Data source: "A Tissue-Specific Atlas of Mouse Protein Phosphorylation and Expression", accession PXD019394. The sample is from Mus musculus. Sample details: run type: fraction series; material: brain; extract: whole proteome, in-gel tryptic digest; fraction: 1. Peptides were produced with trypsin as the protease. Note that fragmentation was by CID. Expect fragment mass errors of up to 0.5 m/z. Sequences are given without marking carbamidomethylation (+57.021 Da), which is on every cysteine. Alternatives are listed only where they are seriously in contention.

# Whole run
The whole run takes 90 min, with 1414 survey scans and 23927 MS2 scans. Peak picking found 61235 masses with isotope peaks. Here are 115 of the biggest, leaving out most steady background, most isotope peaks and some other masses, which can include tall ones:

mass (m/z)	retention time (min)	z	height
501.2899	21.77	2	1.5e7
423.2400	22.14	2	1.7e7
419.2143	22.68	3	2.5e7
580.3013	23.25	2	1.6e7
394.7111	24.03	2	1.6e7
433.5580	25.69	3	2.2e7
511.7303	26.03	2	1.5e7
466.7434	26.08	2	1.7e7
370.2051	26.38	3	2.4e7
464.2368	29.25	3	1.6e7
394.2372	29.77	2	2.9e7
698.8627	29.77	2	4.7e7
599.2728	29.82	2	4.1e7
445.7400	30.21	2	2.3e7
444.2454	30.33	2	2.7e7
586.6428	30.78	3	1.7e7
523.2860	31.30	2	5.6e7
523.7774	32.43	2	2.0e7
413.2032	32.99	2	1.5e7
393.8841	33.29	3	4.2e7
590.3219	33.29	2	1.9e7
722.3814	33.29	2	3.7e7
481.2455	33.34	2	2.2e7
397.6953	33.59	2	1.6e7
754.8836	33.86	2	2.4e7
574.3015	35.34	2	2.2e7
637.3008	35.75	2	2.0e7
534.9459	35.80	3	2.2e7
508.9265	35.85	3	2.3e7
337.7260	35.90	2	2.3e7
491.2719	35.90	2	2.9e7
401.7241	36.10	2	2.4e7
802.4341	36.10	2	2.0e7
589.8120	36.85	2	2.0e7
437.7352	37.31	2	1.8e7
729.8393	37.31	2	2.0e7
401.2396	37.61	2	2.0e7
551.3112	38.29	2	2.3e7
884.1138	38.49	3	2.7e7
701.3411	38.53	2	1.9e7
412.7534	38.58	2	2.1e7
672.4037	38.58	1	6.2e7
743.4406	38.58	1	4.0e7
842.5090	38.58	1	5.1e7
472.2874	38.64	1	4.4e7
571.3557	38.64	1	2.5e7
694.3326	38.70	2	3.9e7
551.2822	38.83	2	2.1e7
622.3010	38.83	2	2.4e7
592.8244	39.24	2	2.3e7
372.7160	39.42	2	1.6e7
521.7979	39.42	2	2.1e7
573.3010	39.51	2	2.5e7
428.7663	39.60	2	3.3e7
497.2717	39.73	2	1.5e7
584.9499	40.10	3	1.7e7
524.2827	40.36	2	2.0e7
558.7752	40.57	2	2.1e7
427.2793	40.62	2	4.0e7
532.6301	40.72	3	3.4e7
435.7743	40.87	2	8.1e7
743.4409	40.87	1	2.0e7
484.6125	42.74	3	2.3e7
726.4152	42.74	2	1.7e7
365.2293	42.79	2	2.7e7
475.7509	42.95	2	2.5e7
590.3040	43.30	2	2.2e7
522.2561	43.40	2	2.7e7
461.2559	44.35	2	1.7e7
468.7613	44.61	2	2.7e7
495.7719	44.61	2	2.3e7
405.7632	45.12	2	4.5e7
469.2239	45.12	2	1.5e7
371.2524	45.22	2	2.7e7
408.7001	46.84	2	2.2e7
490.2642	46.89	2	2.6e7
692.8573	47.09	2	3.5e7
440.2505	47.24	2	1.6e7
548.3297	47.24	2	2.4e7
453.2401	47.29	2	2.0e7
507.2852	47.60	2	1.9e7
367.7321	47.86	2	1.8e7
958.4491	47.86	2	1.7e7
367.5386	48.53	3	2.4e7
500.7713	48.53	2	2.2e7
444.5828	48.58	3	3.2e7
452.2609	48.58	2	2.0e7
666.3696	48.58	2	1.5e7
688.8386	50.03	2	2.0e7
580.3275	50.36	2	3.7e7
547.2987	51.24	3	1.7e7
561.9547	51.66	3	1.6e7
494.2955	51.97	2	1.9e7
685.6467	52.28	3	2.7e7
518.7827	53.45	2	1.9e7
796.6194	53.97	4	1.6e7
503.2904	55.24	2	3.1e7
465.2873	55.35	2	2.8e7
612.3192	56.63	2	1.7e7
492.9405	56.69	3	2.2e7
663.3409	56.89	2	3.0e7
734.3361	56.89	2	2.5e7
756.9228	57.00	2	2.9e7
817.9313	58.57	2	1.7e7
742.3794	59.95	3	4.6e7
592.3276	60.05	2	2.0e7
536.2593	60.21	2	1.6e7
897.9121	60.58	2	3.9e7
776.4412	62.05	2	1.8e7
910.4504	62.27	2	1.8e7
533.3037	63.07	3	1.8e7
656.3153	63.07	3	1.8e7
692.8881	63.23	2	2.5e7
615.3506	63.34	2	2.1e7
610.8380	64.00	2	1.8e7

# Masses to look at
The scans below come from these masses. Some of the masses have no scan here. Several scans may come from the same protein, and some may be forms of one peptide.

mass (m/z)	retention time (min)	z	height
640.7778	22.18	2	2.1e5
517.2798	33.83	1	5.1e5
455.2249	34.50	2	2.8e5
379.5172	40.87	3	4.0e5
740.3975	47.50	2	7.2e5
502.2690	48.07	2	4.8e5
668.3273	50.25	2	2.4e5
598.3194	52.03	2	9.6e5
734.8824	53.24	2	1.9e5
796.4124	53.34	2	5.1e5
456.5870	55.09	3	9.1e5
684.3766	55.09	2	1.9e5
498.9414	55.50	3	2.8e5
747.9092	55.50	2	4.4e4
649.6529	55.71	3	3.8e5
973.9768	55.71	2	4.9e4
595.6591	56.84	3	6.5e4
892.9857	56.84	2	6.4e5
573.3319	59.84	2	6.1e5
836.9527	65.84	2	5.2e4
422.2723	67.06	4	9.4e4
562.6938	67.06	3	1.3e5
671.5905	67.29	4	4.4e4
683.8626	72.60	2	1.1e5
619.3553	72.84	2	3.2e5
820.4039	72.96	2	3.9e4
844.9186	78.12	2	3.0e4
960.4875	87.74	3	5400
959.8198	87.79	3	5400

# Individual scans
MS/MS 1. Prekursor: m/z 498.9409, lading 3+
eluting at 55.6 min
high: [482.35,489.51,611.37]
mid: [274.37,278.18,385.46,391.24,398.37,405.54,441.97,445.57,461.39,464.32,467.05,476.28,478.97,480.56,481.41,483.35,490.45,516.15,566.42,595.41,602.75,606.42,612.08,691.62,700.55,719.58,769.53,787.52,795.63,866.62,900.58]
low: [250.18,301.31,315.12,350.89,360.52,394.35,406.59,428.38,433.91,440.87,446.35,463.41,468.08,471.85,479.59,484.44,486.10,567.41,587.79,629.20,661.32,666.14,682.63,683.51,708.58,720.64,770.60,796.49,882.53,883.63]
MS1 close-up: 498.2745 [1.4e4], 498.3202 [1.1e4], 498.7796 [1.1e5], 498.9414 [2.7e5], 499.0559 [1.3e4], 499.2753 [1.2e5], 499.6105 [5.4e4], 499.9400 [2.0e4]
Proposed peptides:
  LCNQIASLLPTHK | secure, 99%
Peak annotations: y4 = 482.35; y5 = 595.41; y6 = 708.58; y7 = 795.63; y7 2+ = 398.37; y8 = 866.62; y8 2+ = 433.91; y12 2+ = 691.62; b2 = 274.37; b4 = 516.15; b6 = 700.55; b6 2+ = 350.89; b7 = 787.52; b7 2+ = 394.35; b8 = 900.58; b11 2+ = 606.42; y4-H2O = 464.32; b7-H2O = 769.53; b8-H2O = 882.53; b8-H2O 2+ = 441.97; y3 or b7-H2O 2+ = 385.46; y11 2+ or b5-H2O = 611.37; y4 13C = 483.35; b7-H2O 13C = 770.60; y7 13C = 796.49

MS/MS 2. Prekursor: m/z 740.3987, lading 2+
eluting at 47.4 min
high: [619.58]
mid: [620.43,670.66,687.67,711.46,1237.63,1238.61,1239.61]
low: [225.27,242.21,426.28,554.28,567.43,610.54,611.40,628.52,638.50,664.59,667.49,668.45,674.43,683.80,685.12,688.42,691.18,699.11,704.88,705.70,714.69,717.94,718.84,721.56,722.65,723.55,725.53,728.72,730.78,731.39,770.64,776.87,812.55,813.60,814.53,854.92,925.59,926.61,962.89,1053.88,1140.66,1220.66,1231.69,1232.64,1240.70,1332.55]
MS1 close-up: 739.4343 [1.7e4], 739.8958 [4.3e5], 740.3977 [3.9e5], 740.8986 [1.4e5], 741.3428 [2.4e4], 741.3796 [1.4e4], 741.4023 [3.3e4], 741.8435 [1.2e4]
Proposed peptides:
  LQPSQLSSNLYTK isolated at M+1 | secure, 99%
Peak annotations: y6 = 725.53; y7 = 812.55; y8 = 925.59; y11 = 1237.63; y11 2+ = 619.58; b2 = 242.21; b6 = 667.49; b11 = 1231.69; y11-H2O 2+ = 610.54; b6 13C = 668.45; y8 13C = 926.61; b11 13C = 1232.64; y11 13C = 1238.61

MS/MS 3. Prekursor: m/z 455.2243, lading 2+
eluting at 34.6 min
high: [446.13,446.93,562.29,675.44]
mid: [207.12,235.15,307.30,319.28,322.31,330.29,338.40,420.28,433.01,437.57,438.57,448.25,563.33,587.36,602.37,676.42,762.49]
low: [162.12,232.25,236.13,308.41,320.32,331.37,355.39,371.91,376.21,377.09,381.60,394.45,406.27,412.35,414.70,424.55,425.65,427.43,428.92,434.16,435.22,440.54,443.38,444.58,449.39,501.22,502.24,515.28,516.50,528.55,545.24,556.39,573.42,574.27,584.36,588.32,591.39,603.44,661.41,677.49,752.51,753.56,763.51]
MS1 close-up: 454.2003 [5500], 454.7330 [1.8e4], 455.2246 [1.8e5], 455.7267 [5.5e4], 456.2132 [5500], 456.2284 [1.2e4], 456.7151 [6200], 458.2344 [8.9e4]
Proposed peptides:
  FSLNESGR | secure, 99%
Peak annotations: y2 = 232.25; y3 = 319.28; y4 = 448.25; y5 = 562.29; y6 = 675.44; y6 2+ = 338.40; y7 = 762.49; b2 = 235.15; b5 = 591.39; b3-H2O = 330.29; b5-H2O = 573.42; b5-NH3 = 574.27; b6-NH3 = 661.41; a2 = 207.12; precursor-H2O 2+ = 446.13; y4 13C = 449.39; y5 13C = 563.33; y6 13C = 676.42; y7 13C = 763.51

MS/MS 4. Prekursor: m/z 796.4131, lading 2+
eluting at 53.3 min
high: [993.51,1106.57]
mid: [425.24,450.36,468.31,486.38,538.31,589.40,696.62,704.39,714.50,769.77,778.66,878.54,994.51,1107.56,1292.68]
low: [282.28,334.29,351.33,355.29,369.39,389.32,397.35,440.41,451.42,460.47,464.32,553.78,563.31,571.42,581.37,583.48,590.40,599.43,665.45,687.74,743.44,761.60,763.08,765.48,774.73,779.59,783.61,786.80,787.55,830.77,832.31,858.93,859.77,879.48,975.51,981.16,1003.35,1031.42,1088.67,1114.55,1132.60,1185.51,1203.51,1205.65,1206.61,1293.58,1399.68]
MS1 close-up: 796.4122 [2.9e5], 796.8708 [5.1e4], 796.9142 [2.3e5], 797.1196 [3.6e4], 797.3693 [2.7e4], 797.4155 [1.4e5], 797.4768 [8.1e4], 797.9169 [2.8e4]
Proposed peptides:
  LSVSVIDSSDEATIR | secure, 99%
Peak annotations: y3 = 389.32; y4 = 460.47; y5 = 589.40; y6 = 704.39; y8 = 878.54; y9 = 993.51; y10 = 1106.57; y10 2+ = 553.78; y11 = 1205.65; y12 = 1292.68; y13 2+ = 696.62; b5 = 486.38; b6 = 599.43; b7 = 714.50; b11 = 1132.60; b12 = 1203.51; y9-H2O = 975.51; y10-H2O = 1088.67; b3-H2O = 282.28; b4-H2O = 369.39; b5-H2O = 468.31; b6-H2O = 581.37; b8-H2O = 783.61; b11-H2O = 1114.55; b14-H2O = 1399.68; precursor-H2O 2+ = 787.55; y5 13C = 590.40; y8 13C = 879.48; y9 13C = 994.51; y10 13C = 1107.56; y11 13C = 1206.61; y12 13C = 1293.58

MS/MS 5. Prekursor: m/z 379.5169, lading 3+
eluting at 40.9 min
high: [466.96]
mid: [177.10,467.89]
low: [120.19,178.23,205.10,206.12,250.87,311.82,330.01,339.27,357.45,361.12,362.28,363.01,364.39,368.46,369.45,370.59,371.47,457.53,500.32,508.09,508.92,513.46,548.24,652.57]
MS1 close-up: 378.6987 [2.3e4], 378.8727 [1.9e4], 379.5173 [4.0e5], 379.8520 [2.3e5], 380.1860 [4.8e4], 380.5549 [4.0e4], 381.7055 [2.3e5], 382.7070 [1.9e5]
Proposed peptides:
  GFYEDIAHGK | probable, 90%
Peak annotations: y8 2+ = 466.96; b2 = 205.10; a2 = 177.10

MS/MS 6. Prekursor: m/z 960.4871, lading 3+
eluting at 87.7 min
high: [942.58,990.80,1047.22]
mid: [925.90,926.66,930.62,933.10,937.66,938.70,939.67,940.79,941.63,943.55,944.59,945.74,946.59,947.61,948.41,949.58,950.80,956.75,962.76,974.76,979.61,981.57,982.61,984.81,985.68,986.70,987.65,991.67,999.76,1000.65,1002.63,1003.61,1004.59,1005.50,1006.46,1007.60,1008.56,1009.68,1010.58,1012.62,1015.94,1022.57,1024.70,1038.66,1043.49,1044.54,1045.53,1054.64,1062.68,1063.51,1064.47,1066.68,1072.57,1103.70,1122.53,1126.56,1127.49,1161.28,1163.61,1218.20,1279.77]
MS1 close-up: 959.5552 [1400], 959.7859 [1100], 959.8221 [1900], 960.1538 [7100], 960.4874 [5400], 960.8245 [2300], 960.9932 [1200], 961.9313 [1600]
Proposed peptides:
  VDDLNDLLEDSVEPIILVHEDIPM(+15.99)K isolated at M+2 | uncertain, 60%
Peak annotations: y17 2+ = 990.80; y18 2+ = 1047.22; y19 2+ = 1103.70; y20 2+ = 1161.28; y21 2+ = 1218.20

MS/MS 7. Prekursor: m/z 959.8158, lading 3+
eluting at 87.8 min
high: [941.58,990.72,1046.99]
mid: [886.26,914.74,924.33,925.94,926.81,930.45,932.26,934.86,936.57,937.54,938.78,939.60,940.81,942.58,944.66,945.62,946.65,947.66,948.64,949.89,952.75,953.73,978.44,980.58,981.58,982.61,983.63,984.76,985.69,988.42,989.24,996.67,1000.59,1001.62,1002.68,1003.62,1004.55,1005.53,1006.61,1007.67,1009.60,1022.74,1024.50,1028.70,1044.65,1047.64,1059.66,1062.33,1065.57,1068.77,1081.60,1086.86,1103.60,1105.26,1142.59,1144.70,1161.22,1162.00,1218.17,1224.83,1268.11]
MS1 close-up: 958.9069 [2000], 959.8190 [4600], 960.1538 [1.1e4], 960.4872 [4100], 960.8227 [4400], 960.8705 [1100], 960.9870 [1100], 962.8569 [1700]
Proposed peptides:
  VDDLNDLLEDSVEPIILVHEDIPM(+15.99)K | probable, 90%
Peak annotations: y8 = 984.76; y16 2+ = 925.94; y17 2+ = 990.72; y18 2+ = 1046.99; y19 2+ = 1103.60; y20 2+ = 1161.22; y21 2+ = 1218.17; b10 = 1142.59; b19 2+ = 1065.57; y8 13C = 985.69

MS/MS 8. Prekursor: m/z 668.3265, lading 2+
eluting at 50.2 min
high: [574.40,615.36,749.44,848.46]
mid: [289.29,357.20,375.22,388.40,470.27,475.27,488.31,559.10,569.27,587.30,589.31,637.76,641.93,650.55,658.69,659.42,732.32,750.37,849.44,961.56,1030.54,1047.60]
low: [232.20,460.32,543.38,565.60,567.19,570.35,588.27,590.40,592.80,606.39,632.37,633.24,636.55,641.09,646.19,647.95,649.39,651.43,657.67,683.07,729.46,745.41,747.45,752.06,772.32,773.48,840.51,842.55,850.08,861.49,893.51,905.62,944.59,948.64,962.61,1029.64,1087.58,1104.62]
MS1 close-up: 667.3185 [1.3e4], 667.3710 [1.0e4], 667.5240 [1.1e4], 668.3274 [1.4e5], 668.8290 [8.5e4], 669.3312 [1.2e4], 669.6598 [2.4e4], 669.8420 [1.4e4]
Proposed peptides:
  TSWLVCNSVGGR | secure, 99%
Peak annotations: y2 = 232.20; y3 = 289.29; y4 = 388.40; y5 = 475.27; y6 = 589.31; y7 = 749.44; y8 = 848.46; y9 = 961.56; y10 2+ = 574.40; b3 = 375.22; b4 = 488.31; b5 = 587.30; b6 = 747.45; b7 = 861.49; b9 = 1047.60; b10 = 1104.62; y7-NH3 = 732.32; y9-NH3 = 944.59; b3-H2O = 357.20; b4-H2O = 470.27; b5-H2O = 569.27; b6-H2O = 729.46; b9-H2O = 1029.64; b9-NH3 = 1030.54; b10-NH3 = 1087.58; a4 = 460.32; precursor-H2O 2+ = 659.42; b5 13C = 588.27; y6 13C = 590.40; y7 13C = 750.37; y8 13C = 849.44; y9 13C = 962.61

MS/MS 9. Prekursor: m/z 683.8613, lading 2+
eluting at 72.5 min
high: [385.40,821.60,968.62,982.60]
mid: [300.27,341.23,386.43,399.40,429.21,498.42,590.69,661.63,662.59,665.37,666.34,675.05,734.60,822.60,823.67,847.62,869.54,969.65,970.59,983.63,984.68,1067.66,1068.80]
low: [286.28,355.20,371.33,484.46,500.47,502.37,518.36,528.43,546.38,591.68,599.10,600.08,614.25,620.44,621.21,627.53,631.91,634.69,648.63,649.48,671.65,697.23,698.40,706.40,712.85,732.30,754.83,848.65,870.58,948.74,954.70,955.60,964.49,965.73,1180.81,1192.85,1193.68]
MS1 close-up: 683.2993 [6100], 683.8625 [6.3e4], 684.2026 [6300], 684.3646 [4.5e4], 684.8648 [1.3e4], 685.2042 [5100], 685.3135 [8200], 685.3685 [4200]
Proposed peptides:
  IGEVFCYLPLR | secure, 99%
Peak annotations: y3 = 385.40; y4 = 498.42; y5 = 661.63; y6 = 821.60; y7 = 968.62; y8 = 1067.66; y9 2+ = 599.10; y10 2+ = 627.53; b3 = 300.27; b4 = 399.40; b5 = 546.38; b6 = 706.40; b7 = 869.54; b8 = 982.60; b10 = 1192.85; b5-H2O = 528.43; a4 = 371.33; a5 = 518.36; precursor-H2O 2+ = 675.05; y3 13C = 386.43; y5 13C = 662.59; y6 13C = 822.60; b7 13C = 870.58; y7 13C = 969.65; b8 13C = 983.63; b10 13C = 1193.68

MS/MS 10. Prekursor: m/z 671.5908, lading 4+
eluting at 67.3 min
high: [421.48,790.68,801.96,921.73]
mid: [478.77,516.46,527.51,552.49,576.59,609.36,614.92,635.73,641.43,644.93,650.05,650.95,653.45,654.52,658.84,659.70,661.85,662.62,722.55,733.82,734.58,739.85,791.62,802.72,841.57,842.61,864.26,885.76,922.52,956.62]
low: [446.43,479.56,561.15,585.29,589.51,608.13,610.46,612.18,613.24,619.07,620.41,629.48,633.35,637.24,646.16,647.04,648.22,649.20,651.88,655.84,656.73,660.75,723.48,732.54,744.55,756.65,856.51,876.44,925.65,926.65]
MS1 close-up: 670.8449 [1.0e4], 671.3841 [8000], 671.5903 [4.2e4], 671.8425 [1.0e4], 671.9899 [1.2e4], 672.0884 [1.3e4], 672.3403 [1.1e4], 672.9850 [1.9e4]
Proposed peptides:
  FIHM(+15.99)SQGHVVAAGDLFDPDIEVLR isolated at M+1 | secure, 98%
Peak annotations: y4 = 516.46; y5 = 629.48; y6 = 744.55; y7 = 841.57; y7 2+ = 421.48; y8 = 956.62; y9 2+ = 552.49; b14 2+ = 733.82; b15 2+ = 790.68; b16 2+ = 864.26; b17 2+ = 921.73; b17 3+ = 614.92; b9 2+ or b15 3+ = 527.51; y7 13C = 842.61

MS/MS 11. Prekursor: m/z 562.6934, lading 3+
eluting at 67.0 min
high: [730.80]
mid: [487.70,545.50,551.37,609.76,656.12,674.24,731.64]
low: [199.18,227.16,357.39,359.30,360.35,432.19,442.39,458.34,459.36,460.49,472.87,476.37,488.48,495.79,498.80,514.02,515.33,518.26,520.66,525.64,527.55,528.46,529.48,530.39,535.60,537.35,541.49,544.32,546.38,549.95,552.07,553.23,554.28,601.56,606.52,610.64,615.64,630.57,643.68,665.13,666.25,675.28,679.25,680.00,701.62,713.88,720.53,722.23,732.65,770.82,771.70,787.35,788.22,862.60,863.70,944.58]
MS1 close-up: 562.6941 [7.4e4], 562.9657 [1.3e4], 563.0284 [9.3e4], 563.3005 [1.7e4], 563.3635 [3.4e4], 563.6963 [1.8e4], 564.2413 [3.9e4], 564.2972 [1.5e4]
Proposed peptides:
  LILENLKPHLLAALK | secure, 99%
Peak annotations: y5 = 515.33; y8 = 862.60; y9 2+ = 495.79; y11 2+ = 609.76; y12 2+ = 674.24; y13 2+ = 730.80; y13 3+ = 487.70; b2 = 227.16; b9 2+ = 529.48; a2 = 199.18

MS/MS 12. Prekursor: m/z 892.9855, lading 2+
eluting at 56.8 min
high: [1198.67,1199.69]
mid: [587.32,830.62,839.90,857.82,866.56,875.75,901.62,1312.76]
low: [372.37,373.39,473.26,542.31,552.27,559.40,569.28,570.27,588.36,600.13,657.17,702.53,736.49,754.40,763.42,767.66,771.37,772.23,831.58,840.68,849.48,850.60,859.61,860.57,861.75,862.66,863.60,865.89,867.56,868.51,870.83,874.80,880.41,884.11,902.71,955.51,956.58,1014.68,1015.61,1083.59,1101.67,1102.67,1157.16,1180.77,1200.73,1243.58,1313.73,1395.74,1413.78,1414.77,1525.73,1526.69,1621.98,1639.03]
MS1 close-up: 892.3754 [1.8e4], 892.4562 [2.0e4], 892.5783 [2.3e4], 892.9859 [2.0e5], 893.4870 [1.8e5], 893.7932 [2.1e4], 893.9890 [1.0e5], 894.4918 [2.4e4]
Proposed peptides:
  IEETNPSLAQDTIIIK | secure, 99%
Peak annotations: y3 = 373.39; y6 = 702.53; y7 = 830.62; y8 = 901.62; y9 = 1014.68; y10 = 1101.67; y11 = 1198.67; y12 = 1312.76; y13 = 1413.78; y14 2+ = 772.23; b3 = 372.37; b4 = 473.26; b7 = 771.37; b9 = 955.51; b14 = 1525.73; b15 = 1639.03; b5-H2O = 569.28; b7-NH3 = 754.40; b8-H2O = 866.56; b15-NH3 = 1621.98; a5 = 559.40; b5 or y5 = 587.32; precursor-H2O 2+ = 884.11; y7 13C = 831.58; y8 13C = 902.71; y9 13C = 1015.61; y10 13C = 1102.67; y11 13C = 1199.69; y12 13C = 1313.73; y13 13C = 1414.77; b14 13C = 1526.69

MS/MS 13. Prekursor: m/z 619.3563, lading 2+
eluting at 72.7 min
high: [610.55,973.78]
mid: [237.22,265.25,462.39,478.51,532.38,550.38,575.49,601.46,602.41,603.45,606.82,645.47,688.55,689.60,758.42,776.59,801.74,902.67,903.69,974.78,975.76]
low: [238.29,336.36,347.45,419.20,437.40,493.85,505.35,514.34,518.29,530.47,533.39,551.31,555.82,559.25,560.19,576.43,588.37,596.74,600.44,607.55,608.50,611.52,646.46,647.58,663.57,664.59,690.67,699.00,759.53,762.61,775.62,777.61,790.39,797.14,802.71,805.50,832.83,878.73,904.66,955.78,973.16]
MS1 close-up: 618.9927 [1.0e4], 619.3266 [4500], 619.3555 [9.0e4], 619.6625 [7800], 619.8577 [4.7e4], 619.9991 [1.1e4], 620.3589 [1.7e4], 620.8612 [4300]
Proposed peptides:
  TYATLILDSIK | secure, 99%
Peak annotations: y3 = 347.45; y4 = 462.39; y5 = 575.49; y6 = 688.55; y7 = 801.74; y8 = 902.67; y9 = 973.78; b2 = 265.25; b3 = 336.36; b4 = 437.40; b5 = 550.38; b6 = 663.57; b7 = 776.59; y9-H2O = 955.78; y9-H2O 2+ = 478.51; b5-H2O = 532.38; b6-H2O = 645.47; a2 = 237.22; precursor-H2O 2+ = 610.55; b5-H2O 13C = 533.39; y5 13C = 576.43; b6-H2O 13C = 646.46; y6 13C = 689.60; b7 13C = 777.61; y7 13C = 802.71; y8 13C = 903.69; y9 13C = 974.78

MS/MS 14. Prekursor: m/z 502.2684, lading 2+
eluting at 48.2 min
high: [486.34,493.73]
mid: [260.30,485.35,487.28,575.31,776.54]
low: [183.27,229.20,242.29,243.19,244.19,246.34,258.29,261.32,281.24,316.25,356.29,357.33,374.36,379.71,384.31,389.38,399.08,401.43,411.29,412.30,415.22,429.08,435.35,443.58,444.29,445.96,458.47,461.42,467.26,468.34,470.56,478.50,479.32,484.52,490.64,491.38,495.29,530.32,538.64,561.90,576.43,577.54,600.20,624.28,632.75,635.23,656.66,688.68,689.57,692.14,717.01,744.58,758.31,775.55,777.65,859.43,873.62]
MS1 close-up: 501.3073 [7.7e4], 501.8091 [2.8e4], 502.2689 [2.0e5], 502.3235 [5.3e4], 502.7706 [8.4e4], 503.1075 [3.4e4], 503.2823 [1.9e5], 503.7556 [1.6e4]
Proposed peptides:
  LDSLADELK | uncertain, 60%
Peak annotations: y2 = 260.30; y3 = 389.38; y5 = 575.31; y7 = 775.55; b2 = 229.20; b3 = 316.25; y2-H2O = 242.29; y2-NH3 = 243.19; b4-H2O = 411.29; precursor-H2O 2+ = 493.73

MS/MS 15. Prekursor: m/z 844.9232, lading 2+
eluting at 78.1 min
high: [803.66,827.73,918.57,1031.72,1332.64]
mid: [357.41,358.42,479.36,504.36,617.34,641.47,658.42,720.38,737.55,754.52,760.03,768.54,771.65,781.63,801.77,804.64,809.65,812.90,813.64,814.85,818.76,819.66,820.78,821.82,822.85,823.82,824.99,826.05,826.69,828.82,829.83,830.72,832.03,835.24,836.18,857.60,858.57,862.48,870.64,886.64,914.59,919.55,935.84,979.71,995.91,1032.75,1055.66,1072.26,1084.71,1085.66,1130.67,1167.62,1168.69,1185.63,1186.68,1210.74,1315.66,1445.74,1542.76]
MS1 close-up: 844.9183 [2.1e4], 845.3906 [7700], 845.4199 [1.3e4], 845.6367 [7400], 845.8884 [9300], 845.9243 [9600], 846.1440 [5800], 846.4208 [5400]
Proposed peptides:
  NENSNVLDWLM(+15.99)PLK | secure, 99%
Peak annotations: y3 = 357.41; y4 = 504.36; y5 = 617.34; y6 = 803.66; y7 = 918.57; y8 = 1031.72; y9 = 1130.67; y12 = 1445.74; b6 = 658.42; b10 = 1185.63; b11 = 1332.64; b13 = 1542.76; b7-NH3 = 754.52; b10-H2O = 1167.62; b11-NH3 = 1315.66; y6 13C = 804.64; y7 13C = 919.55; y8 13C = 1032.75; b10 13C = 1186.68

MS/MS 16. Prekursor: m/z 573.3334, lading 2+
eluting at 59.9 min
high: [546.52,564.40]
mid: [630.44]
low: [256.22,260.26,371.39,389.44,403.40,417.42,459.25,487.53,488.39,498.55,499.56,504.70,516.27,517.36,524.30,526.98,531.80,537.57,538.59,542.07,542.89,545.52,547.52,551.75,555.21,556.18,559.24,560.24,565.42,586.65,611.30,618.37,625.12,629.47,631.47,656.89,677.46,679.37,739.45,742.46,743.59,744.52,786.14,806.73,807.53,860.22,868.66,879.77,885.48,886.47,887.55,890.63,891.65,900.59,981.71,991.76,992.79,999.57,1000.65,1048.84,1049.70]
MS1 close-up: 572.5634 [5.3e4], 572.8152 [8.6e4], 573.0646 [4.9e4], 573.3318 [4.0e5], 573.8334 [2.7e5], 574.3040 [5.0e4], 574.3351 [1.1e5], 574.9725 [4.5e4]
Proposed peptides:
  PGTFLIQEIK | probable, 90%
Peak annotations: y2 = 260.26; y4 = 517.36; y5 = 630.44; y6 = 743.59; y7 = 890.63; y8 = 991.76; b4 = 403.40; b5 = 516.27; b6 = 629.47; b9 = 999.57; b8-H2O = 868.66; precursor-H2O 2+ = 564.40; y5 13C = 631.47; y6 13C = 744.52; y7 13C = 891.65; y8 13C = 992.79

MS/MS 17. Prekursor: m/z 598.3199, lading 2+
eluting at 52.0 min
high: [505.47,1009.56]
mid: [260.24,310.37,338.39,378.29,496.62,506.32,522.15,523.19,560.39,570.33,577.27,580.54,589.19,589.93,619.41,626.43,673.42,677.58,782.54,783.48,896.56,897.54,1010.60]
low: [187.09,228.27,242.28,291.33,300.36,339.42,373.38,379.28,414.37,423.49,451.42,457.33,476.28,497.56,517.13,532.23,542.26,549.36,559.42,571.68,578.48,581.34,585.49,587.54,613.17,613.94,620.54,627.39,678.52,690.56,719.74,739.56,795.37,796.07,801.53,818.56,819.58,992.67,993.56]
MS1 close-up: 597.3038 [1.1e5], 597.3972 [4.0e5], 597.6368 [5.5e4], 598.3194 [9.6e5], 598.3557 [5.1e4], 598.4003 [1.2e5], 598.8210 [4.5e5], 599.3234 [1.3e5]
Proposed peptides:
  SVLNYLQSSGK | secure, 99%
Peak annotations: y3 = 291.33; y4 = 378.29; y5 = 506.32; y6 = 619.41; y6 2+ = 310.37; y7 = 782.54; y8 = 896.56; y9 = 1009.56; y9 2+ = 505.47; b2 = 187.09; b3 = 300.36; b4 = 414.37; b5 = 577.27; b6 = 690.56; b7 = 818.56; b5-H2O = 559.42; b5-NH3 = 560.39; b6-NH3 = 673.42; b7-NH3 = 801.53; a5 = 549.36; precursor-H2O 2+ = 589.19; y4 13C = 379.28; y6 13C = 620.54; y7 13C = 783.48; b7 13C = 819.58; y8 13C = 897.54; y9 13C = 1010.60

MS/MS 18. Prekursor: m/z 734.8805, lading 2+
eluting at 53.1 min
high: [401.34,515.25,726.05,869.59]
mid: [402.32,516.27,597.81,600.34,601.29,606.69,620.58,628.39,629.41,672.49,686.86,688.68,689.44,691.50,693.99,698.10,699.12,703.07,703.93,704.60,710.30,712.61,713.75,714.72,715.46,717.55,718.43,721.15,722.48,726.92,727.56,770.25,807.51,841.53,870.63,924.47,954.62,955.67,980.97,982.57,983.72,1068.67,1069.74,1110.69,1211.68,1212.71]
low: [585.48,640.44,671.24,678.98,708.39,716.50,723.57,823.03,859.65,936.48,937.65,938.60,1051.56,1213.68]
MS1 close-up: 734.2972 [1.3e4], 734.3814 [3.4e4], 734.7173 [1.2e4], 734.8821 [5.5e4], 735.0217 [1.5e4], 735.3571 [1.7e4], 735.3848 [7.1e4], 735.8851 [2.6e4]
Proposed peptides:
  PCTQLQLLNPER | secure, 99%
Peak annotations: y3 = 401.34; y4 = 515.25; y5 = 628.39; y7 = 869.59; y8 = 982.57; y9 = 1110.69; y10 = 1211.68; y10 2+ = 606.69; b5 = 600.34; b7 = 841.53; b8 = 954.62; b9 = 1068.67; precursor-H2O 2+ = 726.05; y3 13C = 402.32; y4 13C = 516.27; y5 13C = 629.41; y7 13C = 870.63; b8 13C = 955.67; y8 13C = 983.72; b9 13C = 1069.74; y10 13C = 1212.71

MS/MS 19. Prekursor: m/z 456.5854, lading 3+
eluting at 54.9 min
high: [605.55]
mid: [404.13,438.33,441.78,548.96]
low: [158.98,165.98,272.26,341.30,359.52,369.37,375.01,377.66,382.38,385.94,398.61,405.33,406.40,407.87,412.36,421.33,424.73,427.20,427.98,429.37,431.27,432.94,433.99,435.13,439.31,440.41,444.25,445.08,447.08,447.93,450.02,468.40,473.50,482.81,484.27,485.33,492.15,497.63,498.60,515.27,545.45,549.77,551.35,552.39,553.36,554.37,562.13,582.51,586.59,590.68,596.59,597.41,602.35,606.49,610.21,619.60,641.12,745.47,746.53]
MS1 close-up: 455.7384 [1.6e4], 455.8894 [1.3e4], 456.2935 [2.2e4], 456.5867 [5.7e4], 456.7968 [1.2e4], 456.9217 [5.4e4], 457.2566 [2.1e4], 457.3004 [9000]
Proposed peptides:
  SALNEVHLVVMR | probable, 90%
Peak annotations: y7 2+ = 427.20; y9 2+ = 548.96; y10 2+ = 605.55; y10 3+ = 404.13; b2 = 158.98; b3 = 272.26; b8 2+ = 432.94

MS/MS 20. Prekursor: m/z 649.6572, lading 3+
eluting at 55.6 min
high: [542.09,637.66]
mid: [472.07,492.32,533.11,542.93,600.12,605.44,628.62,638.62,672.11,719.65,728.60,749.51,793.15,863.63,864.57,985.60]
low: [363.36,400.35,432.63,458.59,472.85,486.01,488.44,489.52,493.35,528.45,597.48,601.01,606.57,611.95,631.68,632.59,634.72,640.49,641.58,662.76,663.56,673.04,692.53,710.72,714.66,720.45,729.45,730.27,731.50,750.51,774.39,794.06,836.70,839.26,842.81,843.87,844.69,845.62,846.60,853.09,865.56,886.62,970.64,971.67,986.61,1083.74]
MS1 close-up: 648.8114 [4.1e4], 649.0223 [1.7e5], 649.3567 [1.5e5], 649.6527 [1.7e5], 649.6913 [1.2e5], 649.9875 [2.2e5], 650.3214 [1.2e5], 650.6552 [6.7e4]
Proposed peptides:
  LEQVHFSELDGSLESTR | probable, 90%
Peak annotations: y3 = 363.36; y4 = 492.32; y5 = 605.44; y6 = 692.53; y7 = 749.51; y8 = 864.57; y11 2+ = 597.48; y15 2+ = 853.09; b8 = 970.64; b9 = 1083.74; b9 2+ = 542.09; b10 2+ = 600.12; b11 2+ = 628.62; b12 2+ = 672.11; b13 2+ = 728.60; b14 2+ = 793.15; b15 2+ = 836.70; y7-H2O = 731.50; b13-H2O 2+ = 719.65; y4 13C = 493.35; y5 13C = 606.57; y7 13C = 750.51; y8 13C = 865.56

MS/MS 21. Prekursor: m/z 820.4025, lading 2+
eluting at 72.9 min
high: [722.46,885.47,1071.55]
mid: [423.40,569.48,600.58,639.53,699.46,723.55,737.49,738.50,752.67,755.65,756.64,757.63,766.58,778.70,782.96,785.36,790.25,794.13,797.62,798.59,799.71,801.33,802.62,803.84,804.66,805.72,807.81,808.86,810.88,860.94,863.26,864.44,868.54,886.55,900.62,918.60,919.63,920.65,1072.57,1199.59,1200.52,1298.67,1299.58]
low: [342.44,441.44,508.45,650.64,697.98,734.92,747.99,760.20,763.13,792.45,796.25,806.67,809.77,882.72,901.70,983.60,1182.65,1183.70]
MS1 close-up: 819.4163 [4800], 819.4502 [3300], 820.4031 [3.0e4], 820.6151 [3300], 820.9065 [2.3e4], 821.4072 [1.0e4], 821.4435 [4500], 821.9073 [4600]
Proposed peptides:
  ELVVQWYPFSEDK | secure, 99%
Peak annotations: y6 = 722.46; y7 = 885.47; y8 = 1071.55; y9 = 1199.59; y9 2+ = 600.58; y10 = 1298.67; y11 2+ = 699.46; b4 = 441.44; b5 = 569.48; b7 = 918.60; b8 2+ = 508.45; y9-NH3 = 1182.65; b4-H2O = 423.40; b6-H2O = 737.49; b7-H2O = 900.62; b6 or y12 2+ = 755.65; y6 13C = 723.55; y7 13C = 886.55; b7-H2O 13C = 901.70; b7 13C = 919.63; y8 13C = 1072.57; y9-NH3 13C = 1183.70; y9 13C = 1200.52; y10 13C = 1299.58

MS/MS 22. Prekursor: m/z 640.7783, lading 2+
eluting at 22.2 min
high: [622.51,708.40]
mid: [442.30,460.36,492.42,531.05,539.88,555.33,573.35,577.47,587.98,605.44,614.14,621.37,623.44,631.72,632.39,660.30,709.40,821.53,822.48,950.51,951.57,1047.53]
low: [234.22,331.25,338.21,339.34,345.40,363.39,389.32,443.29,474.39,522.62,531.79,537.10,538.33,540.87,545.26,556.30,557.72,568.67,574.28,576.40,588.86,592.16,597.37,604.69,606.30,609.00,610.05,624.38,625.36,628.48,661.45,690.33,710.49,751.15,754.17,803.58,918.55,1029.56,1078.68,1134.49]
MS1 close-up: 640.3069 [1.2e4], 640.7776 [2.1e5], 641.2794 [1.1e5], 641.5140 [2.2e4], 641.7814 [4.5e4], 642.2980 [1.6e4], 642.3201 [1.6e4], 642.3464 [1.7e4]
Proposed peptides:
  SDQELSEEESK | secure, 99%
Peak annotations: y2 = 234.22; y3 = 363.39; y4 = 492.42; y5 = 621.37; y6 = 708.40; y7 = 821.53; y8 = 950.51; y9 = 1078.68; y9 2+ = 539.88; y10 2+ = 597.37; b3 = 331.25; b4 = 460.36; b5 = 573.35; b6 = 660.30; b8 = 918.55; b9 = 1047.53; b10 = 1134.49; y4-H2O = 474.39; y6-H2O = 690.33; y9-H2O 2+ = 531.05; b4-H2O = 442.30; b5-H2O = 555.33; b9-H2O = 1029.56; precursor-H2O 2+ = 631.72; b5 13C = 574.28; b6 13C = 661.45; y6 13C = 709.40; y7 13C = 822.48; y8 13C = 951.57

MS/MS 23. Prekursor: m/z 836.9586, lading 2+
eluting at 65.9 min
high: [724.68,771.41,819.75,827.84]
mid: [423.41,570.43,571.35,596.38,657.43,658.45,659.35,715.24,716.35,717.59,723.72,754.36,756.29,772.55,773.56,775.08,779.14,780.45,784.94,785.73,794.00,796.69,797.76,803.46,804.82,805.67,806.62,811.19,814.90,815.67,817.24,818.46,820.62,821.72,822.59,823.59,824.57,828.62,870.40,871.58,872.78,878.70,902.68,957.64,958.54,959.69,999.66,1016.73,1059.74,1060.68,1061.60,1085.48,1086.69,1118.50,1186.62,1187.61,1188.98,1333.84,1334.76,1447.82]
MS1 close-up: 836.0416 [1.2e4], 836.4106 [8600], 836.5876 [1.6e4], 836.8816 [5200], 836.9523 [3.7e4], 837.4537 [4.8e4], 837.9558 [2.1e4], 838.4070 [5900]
Proposed peptides:
  LIIFTQSVNSM(+15.99)YLK | probable, 90%
Peak annotations: y3 = 423.41; y5 = 657.43; y6 = 771.41; y7 = 870.40; y8 = 957.64; y9 = 1085.48; y10 = 1186.62; y11 = 1333.84; y13 2+ = 780.45; b7 = 803.46; b8 = 902.68; b9 = 1016.73; y6-NH3 = 754.36; b9-NH3 = 999.66; y4 or b5-H2O = 570.43; precursor-H2O 2+ = 827.84; y7 13C = 871.58; y10 13C = 1187.61; y11 13C = 1334.76

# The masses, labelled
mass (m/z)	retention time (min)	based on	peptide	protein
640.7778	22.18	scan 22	SDQELSEEESK	Sacs
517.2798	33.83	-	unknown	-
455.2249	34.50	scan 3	FSLNESGR	Sacs
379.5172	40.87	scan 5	GFYEDIAHGK	Sacs
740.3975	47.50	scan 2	LQPSQLSSNLYTK isolated at M+1	Sacs
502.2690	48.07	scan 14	LDSLADELK (uncertain)	Sacs, if the peptide is right
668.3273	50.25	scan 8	TSWLVCNSVGGR	Sacs
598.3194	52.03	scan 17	SVLNYLQSSGK	Sacs
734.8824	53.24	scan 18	PCTQLQLLNPER	Sacs
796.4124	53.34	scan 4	LSVSVIDSSDEATIR	Sacs
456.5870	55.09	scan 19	SALNEVHLVVMR	Ubr4
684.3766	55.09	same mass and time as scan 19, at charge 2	SALNEVHLVVMR	Ubr4
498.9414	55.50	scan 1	LCNQIASLLPTHK	Sacs
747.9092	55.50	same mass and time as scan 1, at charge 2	LCNQIASLLPTHK	Sacs
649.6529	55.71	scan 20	LEQVHFSELDGSLESTR	Sacs
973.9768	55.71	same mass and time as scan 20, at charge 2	LEQVHFSELDGSLESTR	Sacs
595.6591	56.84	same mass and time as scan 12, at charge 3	IEETNPSLAQDTIIIK	Sacs
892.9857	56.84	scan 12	IEETNPSLAQDTIIIK	Sacs
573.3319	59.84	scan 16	PGTFLIQEIK	-
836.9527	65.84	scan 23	LIIFTQSVNSM(+15.99)YLK	Sacs
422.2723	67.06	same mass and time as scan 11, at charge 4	LILENLKPHLLAALK	Sacs
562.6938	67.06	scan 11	LILENLKPHLLAALK	Sacs
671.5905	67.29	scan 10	FIHM(+15.99)SQGHVVAAGDLFDPDIEVLR isolated at M+1	Sacs
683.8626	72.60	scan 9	IGEVFCYLPLR	Sacs
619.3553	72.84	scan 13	TYATLILDSIK	Sacs
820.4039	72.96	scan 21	ELVVQWYPFSEDK	Sacs
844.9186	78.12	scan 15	NENSNVLDWLM(+15.99)PLK	Sacs
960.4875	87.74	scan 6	VDDLNDLLEDSVEPIILVHEDIPM(+15.99)K isolated at M+2 (uncertain)	Sacs, if the peptide is right
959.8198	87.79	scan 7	VDDLNDLLEDSVEPIILVHEDIPM(+15.99)K	Sacs

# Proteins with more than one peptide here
- Scans 1, 2, 3, 4, 5, 7, 8, 9, 10, 11, 12, 13, 15, 17, 18, 20, 21, 22 and 23: 19 peptides of Sacsin (Sacs, Q9JLC8). These scans cover residues 277-289, 390-401, 503-513, 571-598, 710-724, 733-744, 761-773, 890-902, 964-978, 1027-1064, 1345-1355, 1407-1431, 1685-1698, 1702-1717, 1834-1841, 1869-1879 and 1964-1973 of its 4582 residues. Scans 6 and 14 may belong here too.